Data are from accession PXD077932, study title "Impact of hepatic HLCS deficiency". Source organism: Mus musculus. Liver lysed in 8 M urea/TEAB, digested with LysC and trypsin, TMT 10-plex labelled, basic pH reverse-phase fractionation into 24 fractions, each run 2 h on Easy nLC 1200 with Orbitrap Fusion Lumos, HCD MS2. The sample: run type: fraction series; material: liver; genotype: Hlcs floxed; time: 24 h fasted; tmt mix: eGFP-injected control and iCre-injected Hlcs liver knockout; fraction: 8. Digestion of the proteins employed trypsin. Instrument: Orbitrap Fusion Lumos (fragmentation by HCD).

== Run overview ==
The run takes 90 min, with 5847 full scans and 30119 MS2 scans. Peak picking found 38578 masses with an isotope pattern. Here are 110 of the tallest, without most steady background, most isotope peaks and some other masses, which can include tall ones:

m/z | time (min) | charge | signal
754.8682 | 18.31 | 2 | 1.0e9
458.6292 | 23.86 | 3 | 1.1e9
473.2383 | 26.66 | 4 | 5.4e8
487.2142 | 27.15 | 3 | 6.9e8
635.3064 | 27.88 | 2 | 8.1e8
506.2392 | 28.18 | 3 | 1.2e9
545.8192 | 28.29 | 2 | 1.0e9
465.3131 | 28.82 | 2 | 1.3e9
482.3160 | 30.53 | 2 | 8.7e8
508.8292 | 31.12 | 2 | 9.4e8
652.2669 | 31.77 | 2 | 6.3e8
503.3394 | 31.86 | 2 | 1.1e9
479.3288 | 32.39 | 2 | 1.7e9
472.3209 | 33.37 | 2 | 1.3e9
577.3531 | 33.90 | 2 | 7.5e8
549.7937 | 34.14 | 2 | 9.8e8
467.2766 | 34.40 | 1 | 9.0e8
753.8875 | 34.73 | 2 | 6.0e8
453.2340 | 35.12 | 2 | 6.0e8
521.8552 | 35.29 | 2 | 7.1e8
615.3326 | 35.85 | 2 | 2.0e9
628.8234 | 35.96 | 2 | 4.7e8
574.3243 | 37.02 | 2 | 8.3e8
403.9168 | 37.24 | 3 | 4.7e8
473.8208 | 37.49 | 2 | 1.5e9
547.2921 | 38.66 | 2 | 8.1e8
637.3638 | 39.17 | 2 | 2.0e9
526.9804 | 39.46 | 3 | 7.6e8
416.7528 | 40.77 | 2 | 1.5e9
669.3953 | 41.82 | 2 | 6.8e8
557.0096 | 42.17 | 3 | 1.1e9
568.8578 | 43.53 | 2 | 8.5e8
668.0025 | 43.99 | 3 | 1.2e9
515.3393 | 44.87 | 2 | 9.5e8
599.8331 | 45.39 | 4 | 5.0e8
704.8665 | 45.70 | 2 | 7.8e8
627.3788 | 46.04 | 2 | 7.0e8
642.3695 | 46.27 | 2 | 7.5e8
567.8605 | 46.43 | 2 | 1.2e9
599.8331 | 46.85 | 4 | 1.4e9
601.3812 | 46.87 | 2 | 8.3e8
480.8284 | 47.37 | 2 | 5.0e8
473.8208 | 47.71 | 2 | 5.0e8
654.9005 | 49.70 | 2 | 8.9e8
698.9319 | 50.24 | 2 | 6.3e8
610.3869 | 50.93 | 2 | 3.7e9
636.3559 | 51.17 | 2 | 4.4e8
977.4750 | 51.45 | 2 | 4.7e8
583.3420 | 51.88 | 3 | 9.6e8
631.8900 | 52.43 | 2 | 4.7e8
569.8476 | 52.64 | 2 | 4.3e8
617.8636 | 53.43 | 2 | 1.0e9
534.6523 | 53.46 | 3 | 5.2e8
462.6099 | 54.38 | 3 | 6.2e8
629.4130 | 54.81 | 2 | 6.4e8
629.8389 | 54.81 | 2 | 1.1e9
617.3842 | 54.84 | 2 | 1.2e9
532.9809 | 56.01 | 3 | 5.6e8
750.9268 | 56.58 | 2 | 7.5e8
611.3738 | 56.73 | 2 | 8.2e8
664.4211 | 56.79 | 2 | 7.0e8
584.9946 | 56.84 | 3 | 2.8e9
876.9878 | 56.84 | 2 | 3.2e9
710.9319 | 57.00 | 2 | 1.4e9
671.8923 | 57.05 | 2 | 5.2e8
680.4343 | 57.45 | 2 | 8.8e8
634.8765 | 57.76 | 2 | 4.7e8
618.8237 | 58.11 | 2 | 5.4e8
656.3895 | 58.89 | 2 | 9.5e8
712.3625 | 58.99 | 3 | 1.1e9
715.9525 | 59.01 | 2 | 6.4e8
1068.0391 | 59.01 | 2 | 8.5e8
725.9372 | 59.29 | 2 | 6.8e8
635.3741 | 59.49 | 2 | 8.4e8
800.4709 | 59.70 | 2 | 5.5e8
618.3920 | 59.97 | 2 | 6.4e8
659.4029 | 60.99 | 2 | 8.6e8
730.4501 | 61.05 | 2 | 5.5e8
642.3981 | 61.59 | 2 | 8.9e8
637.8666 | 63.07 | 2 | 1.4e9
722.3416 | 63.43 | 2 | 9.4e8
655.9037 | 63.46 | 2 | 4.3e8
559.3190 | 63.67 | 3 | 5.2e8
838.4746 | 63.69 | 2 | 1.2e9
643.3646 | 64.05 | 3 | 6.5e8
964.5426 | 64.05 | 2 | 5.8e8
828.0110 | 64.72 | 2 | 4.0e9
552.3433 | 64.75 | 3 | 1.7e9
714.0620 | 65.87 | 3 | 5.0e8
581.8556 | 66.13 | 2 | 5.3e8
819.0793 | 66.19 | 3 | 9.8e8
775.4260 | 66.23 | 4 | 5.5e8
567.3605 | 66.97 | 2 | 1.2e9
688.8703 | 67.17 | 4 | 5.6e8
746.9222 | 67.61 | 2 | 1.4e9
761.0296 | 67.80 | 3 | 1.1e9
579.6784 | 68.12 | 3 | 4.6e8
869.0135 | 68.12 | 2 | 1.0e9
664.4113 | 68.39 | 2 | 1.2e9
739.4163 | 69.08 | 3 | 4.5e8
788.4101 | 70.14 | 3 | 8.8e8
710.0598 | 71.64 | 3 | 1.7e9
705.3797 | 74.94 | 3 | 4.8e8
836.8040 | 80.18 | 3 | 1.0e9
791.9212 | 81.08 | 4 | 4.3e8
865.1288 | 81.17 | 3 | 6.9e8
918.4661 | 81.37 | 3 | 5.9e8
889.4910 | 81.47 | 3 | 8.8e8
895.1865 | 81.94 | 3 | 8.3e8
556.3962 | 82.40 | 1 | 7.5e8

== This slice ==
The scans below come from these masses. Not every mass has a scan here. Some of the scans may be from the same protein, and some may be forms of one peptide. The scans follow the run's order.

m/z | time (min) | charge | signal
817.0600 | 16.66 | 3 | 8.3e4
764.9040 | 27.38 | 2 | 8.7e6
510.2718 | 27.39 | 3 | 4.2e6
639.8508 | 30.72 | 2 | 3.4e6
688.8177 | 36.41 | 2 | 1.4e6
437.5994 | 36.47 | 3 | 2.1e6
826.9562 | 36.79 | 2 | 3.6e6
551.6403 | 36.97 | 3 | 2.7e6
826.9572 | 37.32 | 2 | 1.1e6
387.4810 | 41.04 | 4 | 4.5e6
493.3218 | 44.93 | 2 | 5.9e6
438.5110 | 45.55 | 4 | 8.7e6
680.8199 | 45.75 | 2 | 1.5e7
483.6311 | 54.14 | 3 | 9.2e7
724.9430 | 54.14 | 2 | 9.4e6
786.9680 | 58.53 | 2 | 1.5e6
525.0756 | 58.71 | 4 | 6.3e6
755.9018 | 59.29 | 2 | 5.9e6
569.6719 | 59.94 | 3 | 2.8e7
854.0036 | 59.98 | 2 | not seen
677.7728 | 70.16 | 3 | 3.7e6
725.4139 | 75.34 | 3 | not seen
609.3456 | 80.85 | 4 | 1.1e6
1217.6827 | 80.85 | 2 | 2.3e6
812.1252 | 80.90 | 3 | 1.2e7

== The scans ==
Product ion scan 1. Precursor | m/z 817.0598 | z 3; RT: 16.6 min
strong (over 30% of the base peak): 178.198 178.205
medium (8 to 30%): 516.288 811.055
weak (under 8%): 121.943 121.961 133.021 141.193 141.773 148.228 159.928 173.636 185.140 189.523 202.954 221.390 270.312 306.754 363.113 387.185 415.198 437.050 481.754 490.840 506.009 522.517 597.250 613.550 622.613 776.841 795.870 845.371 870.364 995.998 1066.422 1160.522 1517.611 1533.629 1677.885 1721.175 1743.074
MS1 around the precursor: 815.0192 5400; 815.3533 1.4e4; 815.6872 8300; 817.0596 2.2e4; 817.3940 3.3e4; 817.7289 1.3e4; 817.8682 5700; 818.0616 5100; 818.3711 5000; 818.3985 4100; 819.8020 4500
Fragment matches:
y7++	516.288
b10	1160.522
b13	1533.629
b14++	845.371
p-H2O+++	811.055
Putative peptide: VQSQEETRSDEEDRASEPK[+229.1629] 0.60
Protein: Zinc finger CCCH domain-containing protein 18 (Zc3h18, Q0P678), if the peptide is right

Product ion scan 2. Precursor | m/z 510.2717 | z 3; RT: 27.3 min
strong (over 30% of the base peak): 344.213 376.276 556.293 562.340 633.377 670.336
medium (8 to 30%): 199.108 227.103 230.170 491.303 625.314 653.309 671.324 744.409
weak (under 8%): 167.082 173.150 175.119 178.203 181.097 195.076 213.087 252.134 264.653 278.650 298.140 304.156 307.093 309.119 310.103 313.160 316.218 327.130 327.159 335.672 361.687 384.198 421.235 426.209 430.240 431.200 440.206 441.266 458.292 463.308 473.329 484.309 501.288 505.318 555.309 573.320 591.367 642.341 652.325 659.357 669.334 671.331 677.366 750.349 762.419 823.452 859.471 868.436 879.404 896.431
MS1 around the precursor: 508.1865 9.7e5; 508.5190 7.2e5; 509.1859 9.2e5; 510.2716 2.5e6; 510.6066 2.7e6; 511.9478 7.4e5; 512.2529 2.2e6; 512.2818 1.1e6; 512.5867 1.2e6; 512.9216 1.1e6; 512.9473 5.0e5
Fragment matches:
y1	376.276
y2	491.303
y3	562.340
y4	633.377
y5	762.419
y6	859.471
y6++	430.240
b1	344.213
b2	441.266
b3	556.293
b4	670.336
b6	896.431
y5-H2O	744.409
y6-H2O++	421.235
b4-H2O	652.325
b4-NH3	653.309
b6-NH3	879.404
a1	316.218
a4	642.341
a6	868.436
PE-CO internal	199.108
PD internal	213.087
PE internal	227.103
PEA internal	298.140
PDN internal	327.130
tag ion	230.170
Putative peptide: [+229.1629]-NPDNPEAADK[+229.1629] 0.99
Protein: DnaJ homolog subfamily C member 5 (Dnajc5, P60904)

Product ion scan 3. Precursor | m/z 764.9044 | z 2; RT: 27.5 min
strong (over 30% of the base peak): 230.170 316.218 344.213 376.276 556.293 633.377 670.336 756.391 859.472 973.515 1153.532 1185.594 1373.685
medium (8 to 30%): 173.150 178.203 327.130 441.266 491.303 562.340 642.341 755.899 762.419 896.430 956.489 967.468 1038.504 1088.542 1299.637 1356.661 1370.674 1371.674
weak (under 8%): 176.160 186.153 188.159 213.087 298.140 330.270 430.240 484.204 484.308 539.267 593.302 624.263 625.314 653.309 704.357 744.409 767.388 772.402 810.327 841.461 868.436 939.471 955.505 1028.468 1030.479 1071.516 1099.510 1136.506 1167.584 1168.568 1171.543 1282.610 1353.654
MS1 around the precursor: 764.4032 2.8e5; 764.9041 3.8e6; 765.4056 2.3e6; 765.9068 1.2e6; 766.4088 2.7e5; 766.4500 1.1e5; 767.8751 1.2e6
Same neutral mass as scan 2, at another charge and at about the same time. Recurring here: scan 2's b6, y1, y2, y3, y4, y5, y6 and y6++.
Fragment matches:
y1	376.276
y2	491.303
y3	562.340
y4	633.377
y5	762.419
y6	859.472
y6++	430.240
y7	973.515
y8	1088.542
y9	1185.594
y9++	593.302
b1	344.213
b2	441.266
b3	556.293
b4	670.336
b5	767.388
b6	896.430
b7	967.468
b8	1038.504
b9	1153.532
y5-H2O	744.409
y6-H2O	841.461
y7-H2O	955.505
y7-NH3	956.489
y8-NH3	1071.516
y9-H2O	1167.584
y9-NH3	1168.568
b3-NH3	539.267
b4-NH3	653.309
b9-NH3	1136.506
a1	316.218
a4	642.341
a6	868.436
a7	939.471
p-H2O++	755.899
p-NH3++	756.391
PD internal	213.087
PEA internal	298.140
PDN internal	327.130
PEAAD internal	484.204
PDNPEA internal	624.263
tag ion	230.170
Putative peptide: [+229.1629]-NPDNPEAADK[+229.1629] 0.99
Protein: DnaJ homolog subfamily C member 5 (Dnajc5, P60904)

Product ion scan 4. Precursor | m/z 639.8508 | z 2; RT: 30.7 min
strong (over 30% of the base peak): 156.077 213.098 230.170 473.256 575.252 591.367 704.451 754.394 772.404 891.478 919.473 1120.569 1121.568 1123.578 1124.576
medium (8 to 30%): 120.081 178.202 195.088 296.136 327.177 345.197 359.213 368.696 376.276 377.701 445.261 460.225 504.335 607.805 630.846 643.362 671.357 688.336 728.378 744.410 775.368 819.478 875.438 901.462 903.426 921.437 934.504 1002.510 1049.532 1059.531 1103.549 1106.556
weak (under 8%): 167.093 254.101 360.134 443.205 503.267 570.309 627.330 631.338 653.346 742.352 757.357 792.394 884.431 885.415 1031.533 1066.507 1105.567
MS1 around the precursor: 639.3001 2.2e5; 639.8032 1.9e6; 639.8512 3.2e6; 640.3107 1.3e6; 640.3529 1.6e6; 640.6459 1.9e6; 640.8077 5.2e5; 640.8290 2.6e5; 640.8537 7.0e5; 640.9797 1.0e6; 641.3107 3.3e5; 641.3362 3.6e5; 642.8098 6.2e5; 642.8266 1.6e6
Fragment matches:
y1	376.276
y2	504.335
y3	591.367
y4	704.451
y5	819.478
y6	934.504
b1	345.197
b2	460.225
b3	575.252
b4	688.336
b5	775.368
b6	903.426
b5-H2O	757.357
b6-H2O	885.415
a6	875.438
p-H2O++	630.846
p-NH3++	631.338
tag ion	230.170
Putative peptide: [+229.1629]-DDDISQK[+229.1629] 0.99
Protein: Holocytochrome c-type synthase (Hccs, P53702)

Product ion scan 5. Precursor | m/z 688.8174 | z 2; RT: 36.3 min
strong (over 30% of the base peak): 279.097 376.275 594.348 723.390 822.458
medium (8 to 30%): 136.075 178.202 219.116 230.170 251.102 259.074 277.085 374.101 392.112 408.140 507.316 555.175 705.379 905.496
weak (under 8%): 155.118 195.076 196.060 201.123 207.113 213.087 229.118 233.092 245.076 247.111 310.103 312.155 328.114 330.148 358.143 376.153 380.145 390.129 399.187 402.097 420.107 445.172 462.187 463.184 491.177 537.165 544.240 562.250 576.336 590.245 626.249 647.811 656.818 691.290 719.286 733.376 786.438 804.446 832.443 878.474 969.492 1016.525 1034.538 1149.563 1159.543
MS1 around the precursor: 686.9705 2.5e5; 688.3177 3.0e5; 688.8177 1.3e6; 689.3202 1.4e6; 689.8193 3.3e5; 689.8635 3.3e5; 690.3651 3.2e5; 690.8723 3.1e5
Fragment matches:
y1	376.275
y2	507.316
y3	594.348
y4	723.390
y5	822.458
y6	969.492
b2	279.097
b3	408.140
b4	555.175
y3-H2O	576.336
y4-H2O	705.379
y5-H2O	804.446
y6-CH4SO	905.496
y7-CH4SO	1034.538
y8-CH4SO	1149.563
b3-H2O	390.129
b4-CH4SO	491.177
b4-H2O	537.165
b5-CH4SO	590.245
b6-CH4SO	719.286
a2	251.102
a3	380.145
p-CH4SO++	656.818
VE-CO internal	201.123
M[+15.9949]V-CO internal	219.116
VE internal	229.118
DE internal	245.076
M[+15.9949]V internal	247.111
EM[+15.9949]-H2O internal	259.074
EM[+15.9949] internal	277.085
EM[+15.9949]V-H2O internal	358.143
DEM[+15.9949]-H2O internal	374.101
EM[+15.9949]V internal	376.153
DEM[+15.9949] internal	392.112
M[+15.9949]VES internal	463.184
imm Y	136.075
tag ion	230.170
Putative peptide: YDEM[+15.9949]VESMK[+229.1629] 0.99
Protein: 14-3-3 protein epsilon (Ywhae, P62259)

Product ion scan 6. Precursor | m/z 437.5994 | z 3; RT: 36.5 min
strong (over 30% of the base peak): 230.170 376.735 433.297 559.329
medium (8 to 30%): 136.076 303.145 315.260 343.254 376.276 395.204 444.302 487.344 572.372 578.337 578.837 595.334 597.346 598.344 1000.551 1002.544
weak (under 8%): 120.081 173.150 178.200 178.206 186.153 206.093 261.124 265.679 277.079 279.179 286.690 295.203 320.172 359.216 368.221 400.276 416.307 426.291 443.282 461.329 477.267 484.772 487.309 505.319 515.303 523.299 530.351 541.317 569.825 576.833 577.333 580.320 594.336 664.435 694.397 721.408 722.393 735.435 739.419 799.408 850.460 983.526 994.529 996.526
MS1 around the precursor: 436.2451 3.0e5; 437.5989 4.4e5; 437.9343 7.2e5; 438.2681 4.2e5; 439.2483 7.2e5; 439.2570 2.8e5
Fragment matches:
y1	376.276
y2	433.297
y3++	295.203
y4++	376.735
y6++	484.772
b1	343.254
b2	444.302
b3	559.329
b4	722.393
y3-NH3	572.372
y3-NH3++	286.690
y4-NH3	735.435
y4-NH3++	368.221
y5-NH3	850.460
b2-H2O	426.291
b3-H2O	541.317
a1	315.260
a2	416.307
a4	694.397
YR internal	320.172
imm Y	136.076
tag ion	230.170
Putative peptide: [+229.1629]-LTDYRGK[+229.1629] 0.99
Protein: Peroxiredoxin-4 (Prdx4, O08807)

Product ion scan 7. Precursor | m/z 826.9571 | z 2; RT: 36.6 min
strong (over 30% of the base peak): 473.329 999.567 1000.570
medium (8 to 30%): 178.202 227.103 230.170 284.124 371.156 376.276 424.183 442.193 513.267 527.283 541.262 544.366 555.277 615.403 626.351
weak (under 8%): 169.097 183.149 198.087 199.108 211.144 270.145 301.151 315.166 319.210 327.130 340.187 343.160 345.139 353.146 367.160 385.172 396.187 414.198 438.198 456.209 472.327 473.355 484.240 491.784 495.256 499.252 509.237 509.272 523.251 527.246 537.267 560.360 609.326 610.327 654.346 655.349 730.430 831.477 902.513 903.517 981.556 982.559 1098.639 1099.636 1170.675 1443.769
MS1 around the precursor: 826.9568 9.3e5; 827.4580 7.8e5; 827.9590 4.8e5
Fragment matches:
y1	376.276
y2	473.329
y3	544.366
y4	615.403
y5	730.430
y6	831.477
y7	902.513
y8	999.567
y9	1098.639
b2	211.144
b3	340.187
b5	484.240
b6	555.277
b7	654.346
y8-H2O	981.556
b6-H2O	537.267
a2	183.149
a6	527.283
a7	626.351
PA internal	169.097
PE-CO internal	199.108
PE internal	227.103
PAT internal	270.145
PEG internal	284.124
GSAV internal	315.166
EGSA internal	345.139
PEGS internal	371.156
PATD internal	385.172
PEGSA internal	442.193
PATDA internal	456.209
PATDAA internal	527.246
PEGSAV internal	541.262
tag ion	230.170
y7 isotope	903.517
y8-H2O isotope	982.559
Putative peptide: IPEGSAVPATDAAPK[+229.1629] 0.99
Protein: Septin-9 (Septin9, Q80UG5)

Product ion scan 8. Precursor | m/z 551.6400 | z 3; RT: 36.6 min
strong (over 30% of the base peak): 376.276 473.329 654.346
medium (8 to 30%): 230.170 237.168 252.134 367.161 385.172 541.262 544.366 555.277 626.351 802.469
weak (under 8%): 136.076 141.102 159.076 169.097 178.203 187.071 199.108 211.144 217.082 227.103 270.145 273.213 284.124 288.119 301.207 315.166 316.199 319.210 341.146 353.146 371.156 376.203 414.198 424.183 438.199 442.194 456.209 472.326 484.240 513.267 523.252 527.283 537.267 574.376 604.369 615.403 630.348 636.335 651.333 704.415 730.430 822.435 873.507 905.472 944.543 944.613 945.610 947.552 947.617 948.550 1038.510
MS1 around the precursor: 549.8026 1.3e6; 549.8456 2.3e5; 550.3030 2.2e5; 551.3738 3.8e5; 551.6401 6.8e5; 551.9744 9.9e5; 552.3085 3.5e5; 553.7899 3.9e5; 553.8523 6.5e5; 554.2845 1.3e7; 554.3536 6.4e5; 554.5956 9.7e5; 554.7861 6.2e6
The same neutral mass as scan 7, at another charge and at about the same time. Recurring here: scan 7's b5, b6, b7, y1, y2, y3, y4 and y5.
Fragment matches:
y1	376.276
y2	473.329
y2++	237.168
y3	544.366
y4	615.403
y5	730.430
b2	211.144
b5	484.240
b6	555.277
b7	654.346
b9	822.435
b11	1038.510
b6-H2O	537.267
b7-H2O	636.335
b10-H2O	905.472
a6	527.283
a7	626.351
PA-CO internal	141.102
SA internal	159.076
PA internal	169.097
EG internal	187.071
PE-CO internal	199.108
TD internal	217.082
PE internal	227.103
PAT-H2O internal	252.134
PAT internal	270.145
PEG internal	284.124
ATD internal	288.119
GSAV internal	315.166
PEGS internal	371.156
PATD internal	385.172
PEGSA internal	442.194
PATDA internal	456.209
PEGSAV internal	541.262
tag ion	230.170
Putative peptide: IPEGSAVPATDAAPK[+229.1629] 0.99
Protein: Septin-9 (Septin9, Q80UG5)

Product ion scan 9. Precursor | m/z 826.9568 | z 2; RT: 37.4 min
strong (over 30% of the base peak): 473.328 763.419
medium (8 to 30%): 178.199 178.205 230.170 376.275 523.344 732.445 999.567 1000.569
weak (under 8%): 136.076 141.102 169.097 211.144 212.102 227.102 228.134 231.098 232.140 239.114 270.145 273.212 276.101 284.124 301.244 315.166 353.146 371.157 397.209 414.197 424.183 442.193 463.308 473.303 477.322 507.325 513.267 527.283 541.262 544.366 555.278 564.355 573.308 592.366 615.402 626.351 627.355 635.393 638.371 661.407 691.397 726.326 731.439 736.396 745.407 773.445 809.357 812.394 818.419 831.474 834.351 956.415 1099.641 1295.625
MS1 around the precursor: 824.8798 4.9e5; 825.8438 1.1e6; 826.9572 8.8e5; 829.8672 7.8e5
The same precursor as scan 7. Recurring here: scan 7's b2, b6, y1, y2, y3, y4, y6 and y8.
Fragment matches:
y1	376.275
y2	473.328
y3	544.366
y4	615.402
y6	831.474
y8	999.567
b2	211.144
b4	397.209
b6	555.278
a6	527.283
PAT internal	270.145
PEG internal	284.124
GSAV internal	315.166
PEGS internal	371.157
PEGSA internal	442.193
PEGSAV internal	541.262
tag ion	230.170
Putative peptide: IPEGSAVPATDAAPK[+229.1629] 0.99
Protein: Septin-9 (Septin9, Q80UG5)

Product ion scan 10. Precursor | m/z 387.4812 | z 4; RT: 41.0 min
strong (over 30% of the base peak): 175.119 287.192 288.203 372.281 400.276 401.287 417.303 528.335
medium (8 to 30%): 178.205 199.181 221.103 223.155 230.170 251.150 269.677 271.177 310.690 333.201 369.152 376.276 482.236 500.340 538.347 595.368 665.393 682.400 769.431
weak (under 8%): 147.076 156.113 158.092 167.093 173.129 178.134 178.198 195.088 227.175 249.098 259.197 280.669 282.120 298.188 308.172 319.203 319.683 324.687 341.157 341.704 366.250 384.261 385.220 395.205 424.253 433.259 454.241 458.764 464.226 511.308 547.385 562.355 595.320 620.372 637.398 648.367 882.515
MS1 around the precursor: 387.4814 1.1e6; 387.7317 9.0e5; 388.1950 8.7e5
Fragment matches:
y1	175.119
y2	288.203
y3	401.287
y4	538.347
y4++	269.677
y5	595.368
y5++	298.188
y6	682.400
y6++	341.704
y7	769.431
y7++	385.220
y8	882.515
b1	287.192
b2	400.276
b3	528.335
b4	665.393
b4++	333.201
b6++	433.259
y1-NH3	158.092
y2-NH3	271.177
y3-NH3	384.261
b3-NH3	511.308
b4-NH3	648.367
b4-NH3++	324.687
b6-H2O++	424.253
a1	259.197
a2	372.281
a3	500.340
a4	637.398
GH-CO internal	167.093
GH internal	195.088
LL-CO internal	199.181
HL-CO internal	223.155
LL internal	227.175
HL internal	251.150
SGH internal	282.120
GHL internal	308.172
SSGH internal	369.152
SGHL internal	395.205
tag ion	230.170
Putative peptide: [+229.1629]-GLQHLSSGHLLR 0.99
Protein: Adenylate kinase 4, mitochondrial (Ak4, Q9WUR9)

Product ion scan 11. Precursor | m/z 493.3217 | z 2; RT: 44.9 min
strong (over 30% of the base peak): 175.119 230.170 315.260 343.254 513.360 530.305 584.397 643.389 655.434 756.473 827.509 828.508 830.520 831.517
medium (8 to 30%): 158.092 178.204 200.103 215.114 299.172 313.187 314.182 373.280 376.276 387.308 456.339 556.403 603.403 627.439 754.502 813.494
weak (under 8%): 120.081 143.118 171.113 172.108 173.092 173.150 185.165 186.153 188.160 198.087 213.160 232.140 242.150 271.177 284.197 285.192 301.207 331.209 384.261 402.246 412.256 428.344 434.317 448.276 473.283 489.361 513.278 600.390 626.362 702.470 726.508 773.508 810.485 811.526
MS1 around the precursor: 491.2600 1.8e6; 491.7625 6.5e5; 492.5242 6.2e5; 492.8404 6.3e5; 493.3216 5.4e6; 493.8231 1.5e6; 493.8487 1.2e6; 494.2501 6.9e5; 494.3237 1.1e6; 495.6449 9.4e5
Fragment matches:
y1	175.119
y2	232.140
y3	331.209
y4	402.246
y5	473.283
y6	530.305
y7	643.389
b1	343.254
b2	456.339
b3	513.360
b4	584.397
b5	655.434
b6	754.502
b7	811.526
y1-NH3	158.092
y2-NH3	215.114
y3-NH3	314.182
y6-NH3	513.278
y7-NH3	626.362
a1	315.260
a2	428.344
a4	556.403
a5	627.439
a6	726.508
IG-CO internal	143.118
IG internal	171.113
GAA internal	200.103
IGA internal	242.150
GAAV internal	299.172
IGAA internal	313.187
tag ion	230.170
Putative peptide: [+229.1629]-IIGAAVGR 0.99
Protein: Molybdenum cofactor biosynthesis protein 1 (Mocs1, Q5RKZ7)

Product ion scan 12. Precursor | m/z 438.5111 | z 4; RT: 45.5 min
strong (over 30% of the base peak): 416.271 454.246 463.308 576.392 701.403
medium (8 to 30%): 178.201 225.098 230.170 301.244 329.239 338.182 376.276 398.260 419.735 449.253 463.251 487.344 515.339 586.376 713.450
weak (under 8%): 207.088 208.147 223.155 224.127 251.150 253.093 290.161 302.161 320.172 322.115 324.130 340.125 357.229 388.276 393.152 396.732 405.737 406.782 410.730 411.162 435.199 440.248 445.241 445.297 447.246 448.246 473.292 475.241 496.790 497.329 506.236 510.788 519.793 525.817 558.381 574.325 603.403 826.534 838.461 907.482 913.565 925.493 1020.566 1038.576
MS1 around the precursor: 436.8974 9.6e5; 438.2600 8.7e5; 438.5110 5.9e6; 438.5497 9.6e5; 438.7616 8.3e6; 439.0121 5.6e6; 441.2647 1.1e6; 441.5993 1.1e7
Fragment matches:
y1	376.276
y2	463.308
y3	576.392
y4	713.450
y4++	357.229
y5	826.534
y6	913.565
y7++	525.817
b1	329.239
b2	416.271
b3	515.339
b4	586.376
b5	701.403
b6	838.461
b6++	419.735
b7	925.493
b7++	463.251
b8	1038.576
b8++	519.793
y2-H2O	445.297
y2-H2O++	223.155
y3-H2O	558.381
y8-H2O++	574.325
b2-H2O	398.260
b3-H2O	497.329
b6-H2O++	410.730
b7-H2O	907.482
b7-H2O++	454.246
b8-H2O	1020.566
b8-H2O++	510.788
a1	301.244
a2	388.276
a3	487.344
HS-H2O internal	207.088
HS internal	225.098
LH internal	251.150
DH internal	253.093
HSL-H2O internal	320.172
DHS-H2O internal	322.115
ADH internal	324.130
HSL internal	338.182
DHS internal	340.125
ADHS internal	411.162
HSLH internal	475.241
tag ion	230.170
Putative peptide: [+229.1629]-VSVADHSLHLSK[+229.1629] 0.99
Protein: Peroxiredoxin-4 (Prdx4, O08807)

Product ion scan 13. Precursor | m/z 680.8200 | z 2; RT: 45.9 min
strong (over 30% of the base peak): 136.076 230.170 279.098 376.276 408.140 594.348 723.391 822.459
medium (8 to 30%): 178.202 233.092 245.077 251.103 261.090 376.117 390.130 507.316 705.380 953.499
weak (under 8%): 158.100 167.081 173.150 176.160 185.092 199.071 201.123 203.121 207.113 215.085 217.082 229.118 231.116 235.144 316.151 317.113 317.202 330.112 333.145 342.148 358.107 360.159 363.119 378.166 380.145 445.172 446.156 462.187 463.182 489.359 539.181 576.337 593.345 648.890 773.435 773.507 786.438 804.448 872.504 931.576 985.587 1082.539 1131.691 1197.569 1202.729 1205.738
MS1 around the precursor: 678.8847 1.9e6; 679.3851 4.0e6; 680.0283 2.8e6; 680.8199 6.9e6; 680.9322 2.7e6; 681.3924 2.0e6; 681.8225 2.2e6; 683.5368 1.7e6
Compared with scan 5, this peptide measures about 15.99 Da lighter. Shared peaks include that scan's b2, b3, y1, y2, y3, y4 and y5. Moved by the same mass: that scan's b4 to 539.181, y6 to 953.499.
Fragment matches:
y1	376.276
y2	507.316
y3	594.348
y4	723.391
y5	822.459
y6	953.499
y7	1082.539
y8	1197.569
b2	279.098
b3	408.140
b4	539.181
y3-H2O	576.337
y4-H2O	705.380
y5-H2O	804.448
b2-H2O	261.090
b3-H2O	390.130
a2	251.103
a3	380.145
ES-H2O internal	199.071
VE-CO internal	201.123
MV-CO internal	203.121
ES internal	217.082
VE internal	229.118
MV internal	231.116
DE internal	245.077
VES internal	316.151
EMV-H2O internal	342.148
DEM-H2O internal	358.107
EMV internal	360.159
DEM internal	376.117
imm Y	136.076
tag ion	230.170
Putative peptide: YDEMVESMK[+229.1629] 0.99
Protein: 14-3-3 protein epsilon (Ywhae, P62259)

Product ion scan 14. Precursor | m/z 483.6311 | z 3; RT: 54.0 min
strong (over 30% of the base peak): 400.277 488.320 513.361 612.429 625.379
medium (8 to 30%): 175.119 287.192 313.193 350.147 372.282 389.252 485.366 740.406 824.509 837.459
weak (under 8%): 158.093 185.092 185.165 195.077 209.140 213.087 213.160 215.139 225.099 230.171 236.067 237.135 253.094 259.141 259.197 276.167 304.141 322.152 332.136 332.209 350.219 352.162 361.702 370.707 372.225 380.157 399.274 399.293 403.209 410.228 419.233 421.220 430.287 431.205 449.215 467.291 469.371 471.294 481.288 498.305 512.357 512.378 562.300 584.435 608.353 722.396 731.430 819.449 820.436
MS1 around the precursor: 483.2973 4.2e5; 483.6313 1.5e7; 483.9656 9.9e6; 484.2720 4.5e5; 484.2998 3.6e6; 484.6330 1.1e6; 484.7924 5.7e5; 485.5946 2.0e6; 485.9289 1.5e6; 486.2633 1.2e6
Fragment matches:
y1	175.119
y2	276.167
y3	389.252
y4	488.320
y5	625.379
y5++	313.193
y6	740.406
y6++	370.707
y7	837.459
y7++	419.233
b1	287.192
b2	400.277
b3	513.361
b4	612.429
b6	824.509
b7++	481.288
y1-NH3	158.093
y2-NH3	259.141
y3-NH3	372.225
y4-NH3	471.294
y5-NH3	608.353
y6-H2O	722.396
y6-H2O++	361.702
y7-H2O	819.449
y7-NH3	820.436
y7-H2O++	410.228
a1	259.197
a2	372.282
a3	485.366
a4	584.435
PD-CO internal	185.092
LV-CO internal	185.165
HV-CO internal	209.140
PD internal	213.087
LV internal	213.160
IT internal	215.139
DH-CO internal	225.099
HV internal	237.135
DH internal	253.094
PDH internal	350.147
HVI internal	350.219
DHV internal	352.162
VPDH internal	449.215
PDHVI internal	562.300
tag ion	230.171
Putative peptide: [+229.1629]-GLLVPDHVITR 0.99
Protein: Adenylate kinase 4, mitochondrial (Ak4, Q9WUR9)

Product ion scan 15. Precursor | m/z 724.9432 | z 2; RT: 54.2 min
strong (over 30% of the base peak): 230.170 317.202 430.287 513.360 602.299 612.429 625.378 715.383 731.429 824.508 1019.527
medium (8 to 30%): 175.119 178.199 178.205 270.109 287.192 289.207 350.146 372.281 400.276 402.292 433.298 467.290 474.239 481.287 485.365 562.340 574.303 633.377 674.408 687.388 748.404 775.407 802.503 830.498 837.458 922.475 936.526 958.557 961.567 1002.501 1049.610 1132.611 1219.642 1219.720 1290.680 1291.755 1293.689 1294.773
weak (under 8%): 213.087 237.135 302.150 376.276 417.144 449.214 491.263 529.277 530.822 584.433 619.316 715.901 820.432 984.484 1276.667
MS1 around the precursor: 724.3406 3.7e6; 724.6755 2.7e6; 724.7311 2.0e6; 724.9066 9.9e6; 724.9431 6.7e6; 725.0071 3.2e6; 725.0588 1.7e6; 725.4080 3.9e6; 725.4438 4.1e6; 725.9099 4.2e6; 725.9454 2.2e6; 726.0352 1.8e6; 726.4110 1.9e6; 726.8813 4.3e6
The same neutral mass as scan 14, in a different charge state and at about the same time. Recurring here: that scan's b2, b3, b4, b6, b7++, y1, y5 and y7.
Fragment matches:
y1	175.119
y5	625.378
y7	837.458
y8	936.526
y9	1049.610
b1	287.192
b2	400.276
b3	513.360
b4	612.429
b6	824.508
b7	961.567
b7++	481.287
b8++	530.822
y7-NH3	820.432
a2	372.281
a3	485.365
a4	584.433
PDH internal	350.146
VPDH internal	449.214
tag ion	230.170
Putative peptide: [+229.1629]-GLLVPDHVITR 0.99
Protein: Adenylate kinase 4, mitochondrial (Ak4, Q9WUR9)
Likely also present: [+229.1629]-SLPFGVQSTQR [z=2] - b2 430.287, y5 619.316, b4 674.408, b5 731.429, y7 775.407, b6 830.498, y8 922.475, b7 958.557, y9 1019.527, y10 1132.611

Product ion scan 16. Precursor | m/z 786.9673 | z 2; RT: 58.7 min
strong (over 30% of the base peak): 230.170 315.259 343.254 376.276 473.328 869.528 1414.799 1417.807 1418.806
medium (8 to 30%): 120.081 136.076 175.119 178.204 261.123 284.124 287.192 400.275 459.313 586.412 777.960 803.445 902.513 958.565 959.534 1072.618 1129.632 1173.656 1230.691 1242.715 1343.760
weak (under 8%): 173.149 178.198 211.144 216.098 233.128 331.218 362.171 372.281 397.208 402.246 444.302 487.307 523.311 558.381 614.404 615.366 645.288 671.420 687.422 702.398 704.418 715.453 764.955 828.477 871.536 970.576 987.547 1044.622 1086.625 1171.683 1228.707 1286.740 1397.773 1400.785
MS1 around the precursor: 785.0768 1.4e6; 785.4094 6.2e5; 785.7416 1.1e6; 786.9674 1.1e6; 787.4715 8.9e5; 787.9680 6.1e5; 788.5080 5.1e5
Fragment matches:
y1	175.119
y9	959.534
y10	1072.618
y11	1129.632
y12	1242.715
b1	331.218
b2	444.302
b4	614.404
b5	715.453
a3	473.328
p-H2O++	777.960
tag ion	230.170
Putative peptide: [+229.1629]-TIGLTTNGINLAR 0.90
Protein: Molybdenum cofactor biosynthesis protein 1 (Mocs1, Q5RKZ7)
Likely also present: [+229.1629]-IPYTPGEIPK[+229.1629] [z=2] - y1 376.276, y3 586.412, b4 704.418, y6 869.528, y7 970.576, y9 1230.691

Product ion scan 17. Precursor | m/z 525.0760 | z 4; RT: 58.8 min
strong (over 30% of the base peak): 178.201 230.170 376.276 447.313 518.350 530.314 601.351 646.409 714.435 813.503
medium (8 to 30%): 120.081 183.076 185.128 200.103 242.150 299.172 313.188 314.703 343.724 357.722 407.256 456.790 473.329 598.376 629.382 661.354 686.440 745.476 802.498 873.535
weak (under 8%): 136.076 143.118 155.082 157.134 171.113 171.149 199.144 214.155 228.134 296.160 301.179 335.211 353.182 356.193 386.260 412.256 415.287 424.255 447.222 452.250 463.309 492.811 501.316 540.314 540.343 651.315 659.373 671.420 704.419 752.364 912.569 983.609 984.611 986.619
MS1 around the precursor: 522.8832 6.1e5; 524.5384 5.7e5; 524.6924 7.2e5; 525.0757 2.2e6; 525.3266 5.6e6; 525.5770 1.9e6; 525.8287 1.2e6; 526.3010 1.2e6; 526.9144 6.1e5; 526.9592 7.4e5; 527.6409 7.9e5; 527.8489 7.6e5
Fragment matches:
y1	376.276
y2	447.313
y3	518.350
y4	646.409
y5	745.476
y6	802.498
y7	873.535
y8	986.619
b2	415.287
b3	530.314
b4	601.351
b4++	301.179
b5	714.435
b5++	357.722
b6	813.503
b6++	407.256
b7	912.569
b7++	456.790
b8	983.609
y4-NH3	629.382
b2-H2O++	199.144
a5	686.440
VA-CO internal	143.118
AL-CO internal	157.134
VA internal	171.113
AL internal	185.128
AQ internal	200.103
QL-CO internal	214.155
VQ internal	228.134
QL internal	242.150
VAQ internal	299.172
AQL internal	313.188
AGVQ internal	356.193
VAQL internal	412.256
tag ion	230.170
Putative peptide: K[+229.1629]GDALVVAQLAGVQAAK[+229.1629] 0.95
Protein: Molybdenum cofactor biosynthesis protein 1 (Mocs1, Q5RKZ7)

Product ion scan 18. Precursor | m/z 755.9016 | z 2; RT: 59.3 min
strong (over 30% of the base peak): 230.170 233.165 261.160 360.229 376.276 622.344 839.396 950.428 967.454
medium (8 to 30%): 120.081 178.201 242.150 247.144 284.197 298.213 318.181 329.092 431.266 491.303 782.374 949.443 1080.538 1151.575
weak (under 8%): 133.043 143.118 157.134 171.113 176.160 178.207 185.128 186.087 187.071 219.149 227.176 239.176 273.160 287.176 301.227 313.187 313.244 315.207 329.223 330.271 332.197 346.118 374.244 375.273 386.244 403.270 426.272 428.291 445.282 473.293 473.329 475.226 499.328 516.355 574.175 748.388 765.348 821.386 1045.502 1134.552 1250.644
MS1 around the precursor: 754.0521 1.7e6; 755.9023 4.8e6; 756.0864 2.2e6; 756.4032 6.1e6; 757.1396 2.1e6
Fragment matches:
y1	376.276
y2	491.303
y3	622.344
y4	782.374
y5	839.396
y6	967.454
y7	1080.538
y8	1151.575
y9	1250.644
b2	261.160
b3	360.229
b4	431.266
y2-H2O	473.293
y4-NH3	765.348
y5-H2O	821.386
y6-H2O	949.443
y6-NH3	950.428
y6-H2O++	475.226
y8-NH3	1134.552
a2	233.165
a4	403.270
VA-CO internal	143.118
AL-CO internal	157.134
VA internal	171.113
AL internal	185.128
QG internal	186.087
FV-CO internal	219.149
LQ internal	242.150
FV internal	247.144
VAL internal	284.197
ALQ internal	313.187
FVA internal	318.181
QGC[+57.0215] internal	346.118
imm F	120.081
imm C(cam)	133.043
tag ion	230.170
Putative peptide: LFVALQGC[+57.0215]MDK[+229.1629] 0.99
Protein: Very long-chain specific acyl-CoA dehydrogenase, mitochondrial (Acadvl, P50544)

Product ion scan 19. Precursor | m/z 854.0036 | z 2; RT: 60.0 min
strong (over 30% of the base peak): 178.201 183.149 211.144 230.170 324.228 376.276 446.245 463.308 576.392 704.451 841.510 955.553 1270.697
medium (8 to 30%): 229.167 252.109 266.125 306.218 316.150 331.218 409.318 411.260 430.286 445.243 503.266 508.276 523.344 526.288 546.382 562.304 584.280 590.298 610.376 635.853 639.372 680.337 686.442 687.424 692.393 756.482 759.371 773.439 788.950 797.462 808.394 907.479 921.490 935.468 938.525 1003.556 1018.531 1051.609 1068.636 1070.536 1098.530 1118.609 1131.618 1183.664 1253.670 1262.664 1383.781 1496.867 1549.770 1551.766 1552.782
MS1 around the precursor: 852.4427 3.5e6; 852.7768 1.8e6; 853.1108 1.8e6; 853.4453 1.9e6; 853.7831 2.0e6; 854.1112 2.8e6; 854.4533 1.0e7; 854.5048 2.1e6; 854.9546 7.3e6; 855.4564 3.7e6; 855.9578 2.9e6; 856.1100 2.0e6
Fragment matches:
y1	376.276
y2	463.308
y3	576.392
y4	704.451
y5	841.510
y6	955.553
y7	1068.636
y8	1183.664
y9	1270.697
y9++	635.853
y10	1383.781
y10++	692.393
y11	1496.867
y12++	797.462
b2	211.144
b3	324.228
b6	639.372
b9	1003.556
b10	1131.618
y4-H2O	686.442
y4-NH3	687.424
y6-NH3	938.525
y7-NH3	1051.609
y9-NH3	1253.670
y12-NH3++	788.950
b3-H2O	306.218
a2	183.149
NH internal	252.109
HQ internal	266.125
LSD internal	316.150
PLLS internal	411.260
PLLSD internal	526.288
tag ion	230.170
Putative peptide: IPLLSDLNHQISK[+229.1629] 0.99
Protein: Peroxiredoxin-4 (Prdx4, O08807)

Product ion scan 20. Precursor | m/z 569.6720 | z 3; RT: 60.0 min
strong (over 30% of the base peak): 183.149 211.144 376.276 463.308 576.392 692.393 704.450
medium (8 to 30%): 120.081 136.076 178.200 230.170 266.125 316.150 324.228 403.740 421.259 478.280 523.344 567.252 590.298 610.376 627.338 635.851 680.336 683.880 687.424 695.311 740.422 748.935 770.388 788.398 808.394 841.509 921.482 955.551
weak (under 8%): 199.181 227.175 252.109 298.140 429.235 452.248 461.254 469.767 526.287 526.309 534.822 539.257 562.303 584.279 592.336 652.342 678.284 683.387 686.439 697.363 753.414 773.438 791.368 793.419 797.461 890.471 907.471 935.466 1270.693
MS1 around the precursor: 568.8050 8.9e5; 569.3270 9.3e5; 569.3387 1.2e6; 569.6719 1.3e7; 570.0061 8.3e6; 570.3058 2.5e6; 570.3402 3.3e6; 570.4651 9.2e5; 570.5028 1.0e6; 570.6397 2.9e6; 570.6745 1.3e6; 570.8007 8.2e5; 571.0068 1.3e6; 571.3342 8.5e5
The same neutral mass as scan 19, at another charge and at about the same time. The peaks in common include scan 19's y3, y4, y5, y6, y9, y9++, y10++ and y12++.
Fragment matches:
y1	376.276
y2	463.308
y3	576.392
y4	704.450
y5	841.509
y5++	421.259
y6	955.551
y6++	478.280
y7++	534.822
y8++	592.336
y9	1270.693
y9++	635.851
y10++	692.393
y11++	748.935
y12++	797.461
b2	211.144
b3	324.228
y4-H2O	686.439
y4-NH3	687.424
y6-NH3++	469.767
y7-NH3++	526.309
y9-NH3++	627.338
y10-H2O++	683.387
y10-NH3++	683.880
y11-NH3++	740.422
a2	183.149
LL-CO internal	199.181
LL internal	227.175
NH internal	252.109
HQ internal	266.125
LSD-H2O internal	298.140
LSD internal	316.150
LLSD internal	429.235
PLLSD internal	526.287
tag ion	230.170
Putative peptide: IPLLSDLNHQISK[+229.1629] 0.99
Protein: Peroxiredoxin-4 (Prdx4, O08807)

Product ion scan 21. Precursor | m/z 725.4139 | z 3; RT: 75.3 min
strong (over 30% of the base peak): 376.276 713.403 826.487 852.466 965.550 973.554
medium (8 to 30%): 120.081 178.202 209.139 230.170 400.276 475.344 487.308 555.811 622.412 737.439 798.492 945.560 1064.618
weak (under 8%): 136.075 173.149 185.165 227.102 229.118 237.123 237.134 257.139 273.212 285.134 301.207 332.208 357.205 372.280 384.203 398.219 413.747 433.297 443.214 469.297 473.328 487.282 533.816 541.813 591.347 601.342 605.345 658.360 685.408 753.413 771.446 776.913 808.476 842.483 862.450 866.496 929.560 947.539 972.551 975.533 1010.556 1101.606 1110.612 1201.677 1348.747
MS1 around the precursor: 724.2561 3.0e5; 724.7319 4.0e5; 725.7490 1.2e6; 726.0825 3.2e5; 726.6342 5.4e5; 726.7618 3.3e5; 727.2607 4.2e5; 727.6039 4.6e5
Fragment matches:
y1	376.276
y2	475.344
y3	622.412
y4	737.439
y5	852.466
y6	965.550
y7	1064.618
y8	1201.677
y8++	601.342
y9	1348.747
b1	301.207
b2	400.276
b3	487.308
b5	713.403
b6	826.487
b7	973.554
b8	1110.612
b8++	555.811
b9++	605.345
b12++	776.913
y6-H2O	947.539
b3-H2O	469.297
b6-H2O	808.476
a1	273.212
a2	372.280
a5	685.408
a6	798.492
a7	945.560
HV-CO internal	209.139
PE internal	227.102
ID internal	229.118
HV internal	237.134
FH-CO internal	257.139
FH internal	285.134
FHV internal	384.203
LFH internal	398.219
VIDD internal	443.214
imm F	120.081
tag ion	230.170
Putative peptide: [+229.1629]-AVSPELFHVIDDFVK[+229.1629] 0.99
Protein: Endoribonuclease Dicer (Dicer1, Q8R418)

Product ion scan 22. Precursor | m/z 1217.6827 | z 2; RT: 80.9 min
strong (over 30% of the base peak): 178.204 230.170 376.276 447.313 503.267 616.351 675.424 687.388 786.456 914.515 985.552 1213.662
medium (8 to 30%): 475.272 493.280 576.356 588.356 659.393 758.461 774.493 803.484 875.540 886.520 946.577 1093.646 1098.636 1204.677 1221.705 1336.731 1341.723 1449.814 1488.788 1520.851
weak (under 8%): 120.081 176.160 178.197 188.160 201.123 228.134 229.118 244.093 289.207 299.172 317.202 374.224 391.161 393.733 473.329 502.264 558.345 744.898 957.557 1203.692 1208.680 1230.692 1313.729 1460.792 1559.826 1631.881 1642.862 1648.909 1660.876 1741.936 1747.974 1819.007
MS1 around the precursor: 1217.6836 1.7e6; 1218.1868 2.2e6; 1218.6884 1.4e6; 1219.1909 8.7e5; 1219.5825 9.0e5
Fragment matches:
y1	376.276
y2	447.313
y3	576.356
y4	675.424
y5	774.493
y6	875.540
y7	946.577
y8	1093.646
y9	1221.705
y10	1336.731
y11	1449.814
y12	1520.851
y13	1648.909
y14	1747.974
y15	1819.007
b1	317.202
b2	374.224
b3	503.267
b4	616.351
b5	687.388
b6	786.456
b7	914.515
b8	985.552
b9	1098.636
b10	1213.662
b11	1341.723
b12	1488.788
b13	1559.826
b14	1660.876
y3-H2O	558.345
y9-H2O	1203.692
y9-NH3	1204.677
y13-NH3	1631.881
y16-H2O++	957.557
b14-H2O	1642.862
b15-H2O	1741.936
a1	289.207
a3	475.272
a4	588.356
a5	659.393
a6	758.461
a7	886.520
a11	1313.729
a12	1460.792
p-H2O++	1208.680
TV internal	201.123
VQ internal	228.134
LD internal	229.118
DQ internal	244.093
AVQ internal	299.172
DQF internal	391.161
imm F	120.081
tag ion	230.170
Putative peptide: [+229.1629]-SGELAVQALDQFATVVEAK[+229.1629] 0.99
Protein: Very long-chain specific acyl-CoA dehydrogenase, mitochondrial (Acadvl, P50544)

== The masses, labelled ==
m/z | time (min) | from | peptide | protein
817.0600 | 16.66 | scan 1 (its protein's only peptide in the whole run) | VQSQEETRSDEEDRASEPK[+229.1629] (uncertain) | Zc3h18, if the peptide is right (rests on one peptide)
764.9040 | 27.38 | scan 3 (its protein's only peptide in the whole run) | [+229.1629]-NPDNPEAADK[+229.1629] | Dnajc5 (rests on one peptide)
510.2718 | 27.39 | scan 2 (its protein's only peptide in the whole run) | [+229.1629]-NPDNPEAADK[+229.1629] | Dnajc5 (rests on one peptide)
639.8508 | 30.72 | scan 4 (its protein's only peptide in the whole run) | [+229.1629]-DDDISQK[+229.1629] | Hccs (rests on one peptide)
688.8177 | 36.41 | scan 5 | YDEM[+15.9949]VESMK[+229.1629] | Ywhae
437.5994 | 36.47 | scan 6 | [+229.1629]-LTDYRGK[+229.1629] | Prdx4
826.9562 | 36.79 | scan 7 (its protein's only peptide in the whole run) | IPEGSAVPATDAAPK[+229.1629] | Septin9 (rests on one peptide)
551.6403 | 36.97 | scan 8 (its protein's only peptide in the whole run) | IPEGSAVPATDAAPK[+229.1629] | Septin9 (rests on one peptide)
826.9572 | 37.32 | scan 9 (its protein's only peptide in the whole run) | IPEGSAVPATDAAPK[+229.1629] | Septin9 (rests on one peptide)
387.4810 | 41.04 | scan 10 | [+229.1629]-GLQHLSSGHLLR | Ak4
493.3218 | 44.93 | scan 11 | [+229.1629]-IIGAAVGR | Mocs1
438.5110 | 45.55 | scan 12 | [+229.1629]-VSVADHSLHLSK[+229.1629] | Prdx4
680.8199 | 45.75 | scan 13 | YDEMVESMK[+229.1629] | Ywhae
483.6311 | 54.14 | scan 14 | [+229.1629]-GLLVPDHVITR | Ak4
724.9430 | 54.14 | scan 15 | [+229.1629]-GLLVPDHVITR | Ak4
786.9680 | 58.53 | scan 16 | [+229.1629]-TIGLTTNGINLAR | Mocs1
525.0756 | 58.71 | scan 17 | K[+229.1629]GDALVVAQLAGVQAAK[+229.1629] | Mocs1
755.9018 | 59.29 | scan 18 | LFVALQGC[+57.0215]MDK[+229.1629] | Acadvl
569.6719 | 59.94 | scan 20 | IPLLSDLNHQISK[+229.1629] | Prdx4
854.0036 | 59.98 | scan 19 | IPLLSDLNHQISK[+229.1629] | Prdx4
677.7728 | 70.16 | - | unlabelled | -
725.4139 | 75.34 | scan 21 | [+229.1629]-AVSPELFHVIDDFVK[+229.1629] | Dicer1
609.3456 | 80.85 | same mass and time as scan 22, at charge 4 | [+229.1629]-SGELAVQALDQFATVVEAK[+229.1629] | Acadvl
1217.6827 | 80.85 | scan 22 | [+229.1629]-SGELAVQALDQFATVVEAK[+229.1629] | Acadvl
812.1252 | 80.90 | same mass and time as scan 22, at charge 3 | [+229.1629]-SGELAVQALDQFATVVEAK[+229.1629] | Acadvl

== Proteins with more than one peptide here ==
- Scans 6, 12, 19 and 20: 3 peptides of Peroxiredoxin-4 (Prdx4, O08807). These scans cover residues 70-81, 106-112 and 177-189 of its 274 residues.
- Scans 10, 14 and 15: 2 peptides of Adenylate kinase 4, mitochondrial (Ak4, Q9WUR9). These scans cover residues 30-41 and 61-71 of its 223 residues.
- Scans 11, 16 and 17: 3 peptides of Molybdenum cofactor biosynthesis protein 1 (Mocs1, Q5RKZ7). These scans cover residues 150-162, 354-361 and 529-545 of its 636 residues.
- Scans 18 and 22: 2 peptides of Very long-chain specific acyl-CoA dehydrogenase, mitochondrial (Acadvl, P50544). These scans cover residues 471-481 and 533-551 of its 656 residues.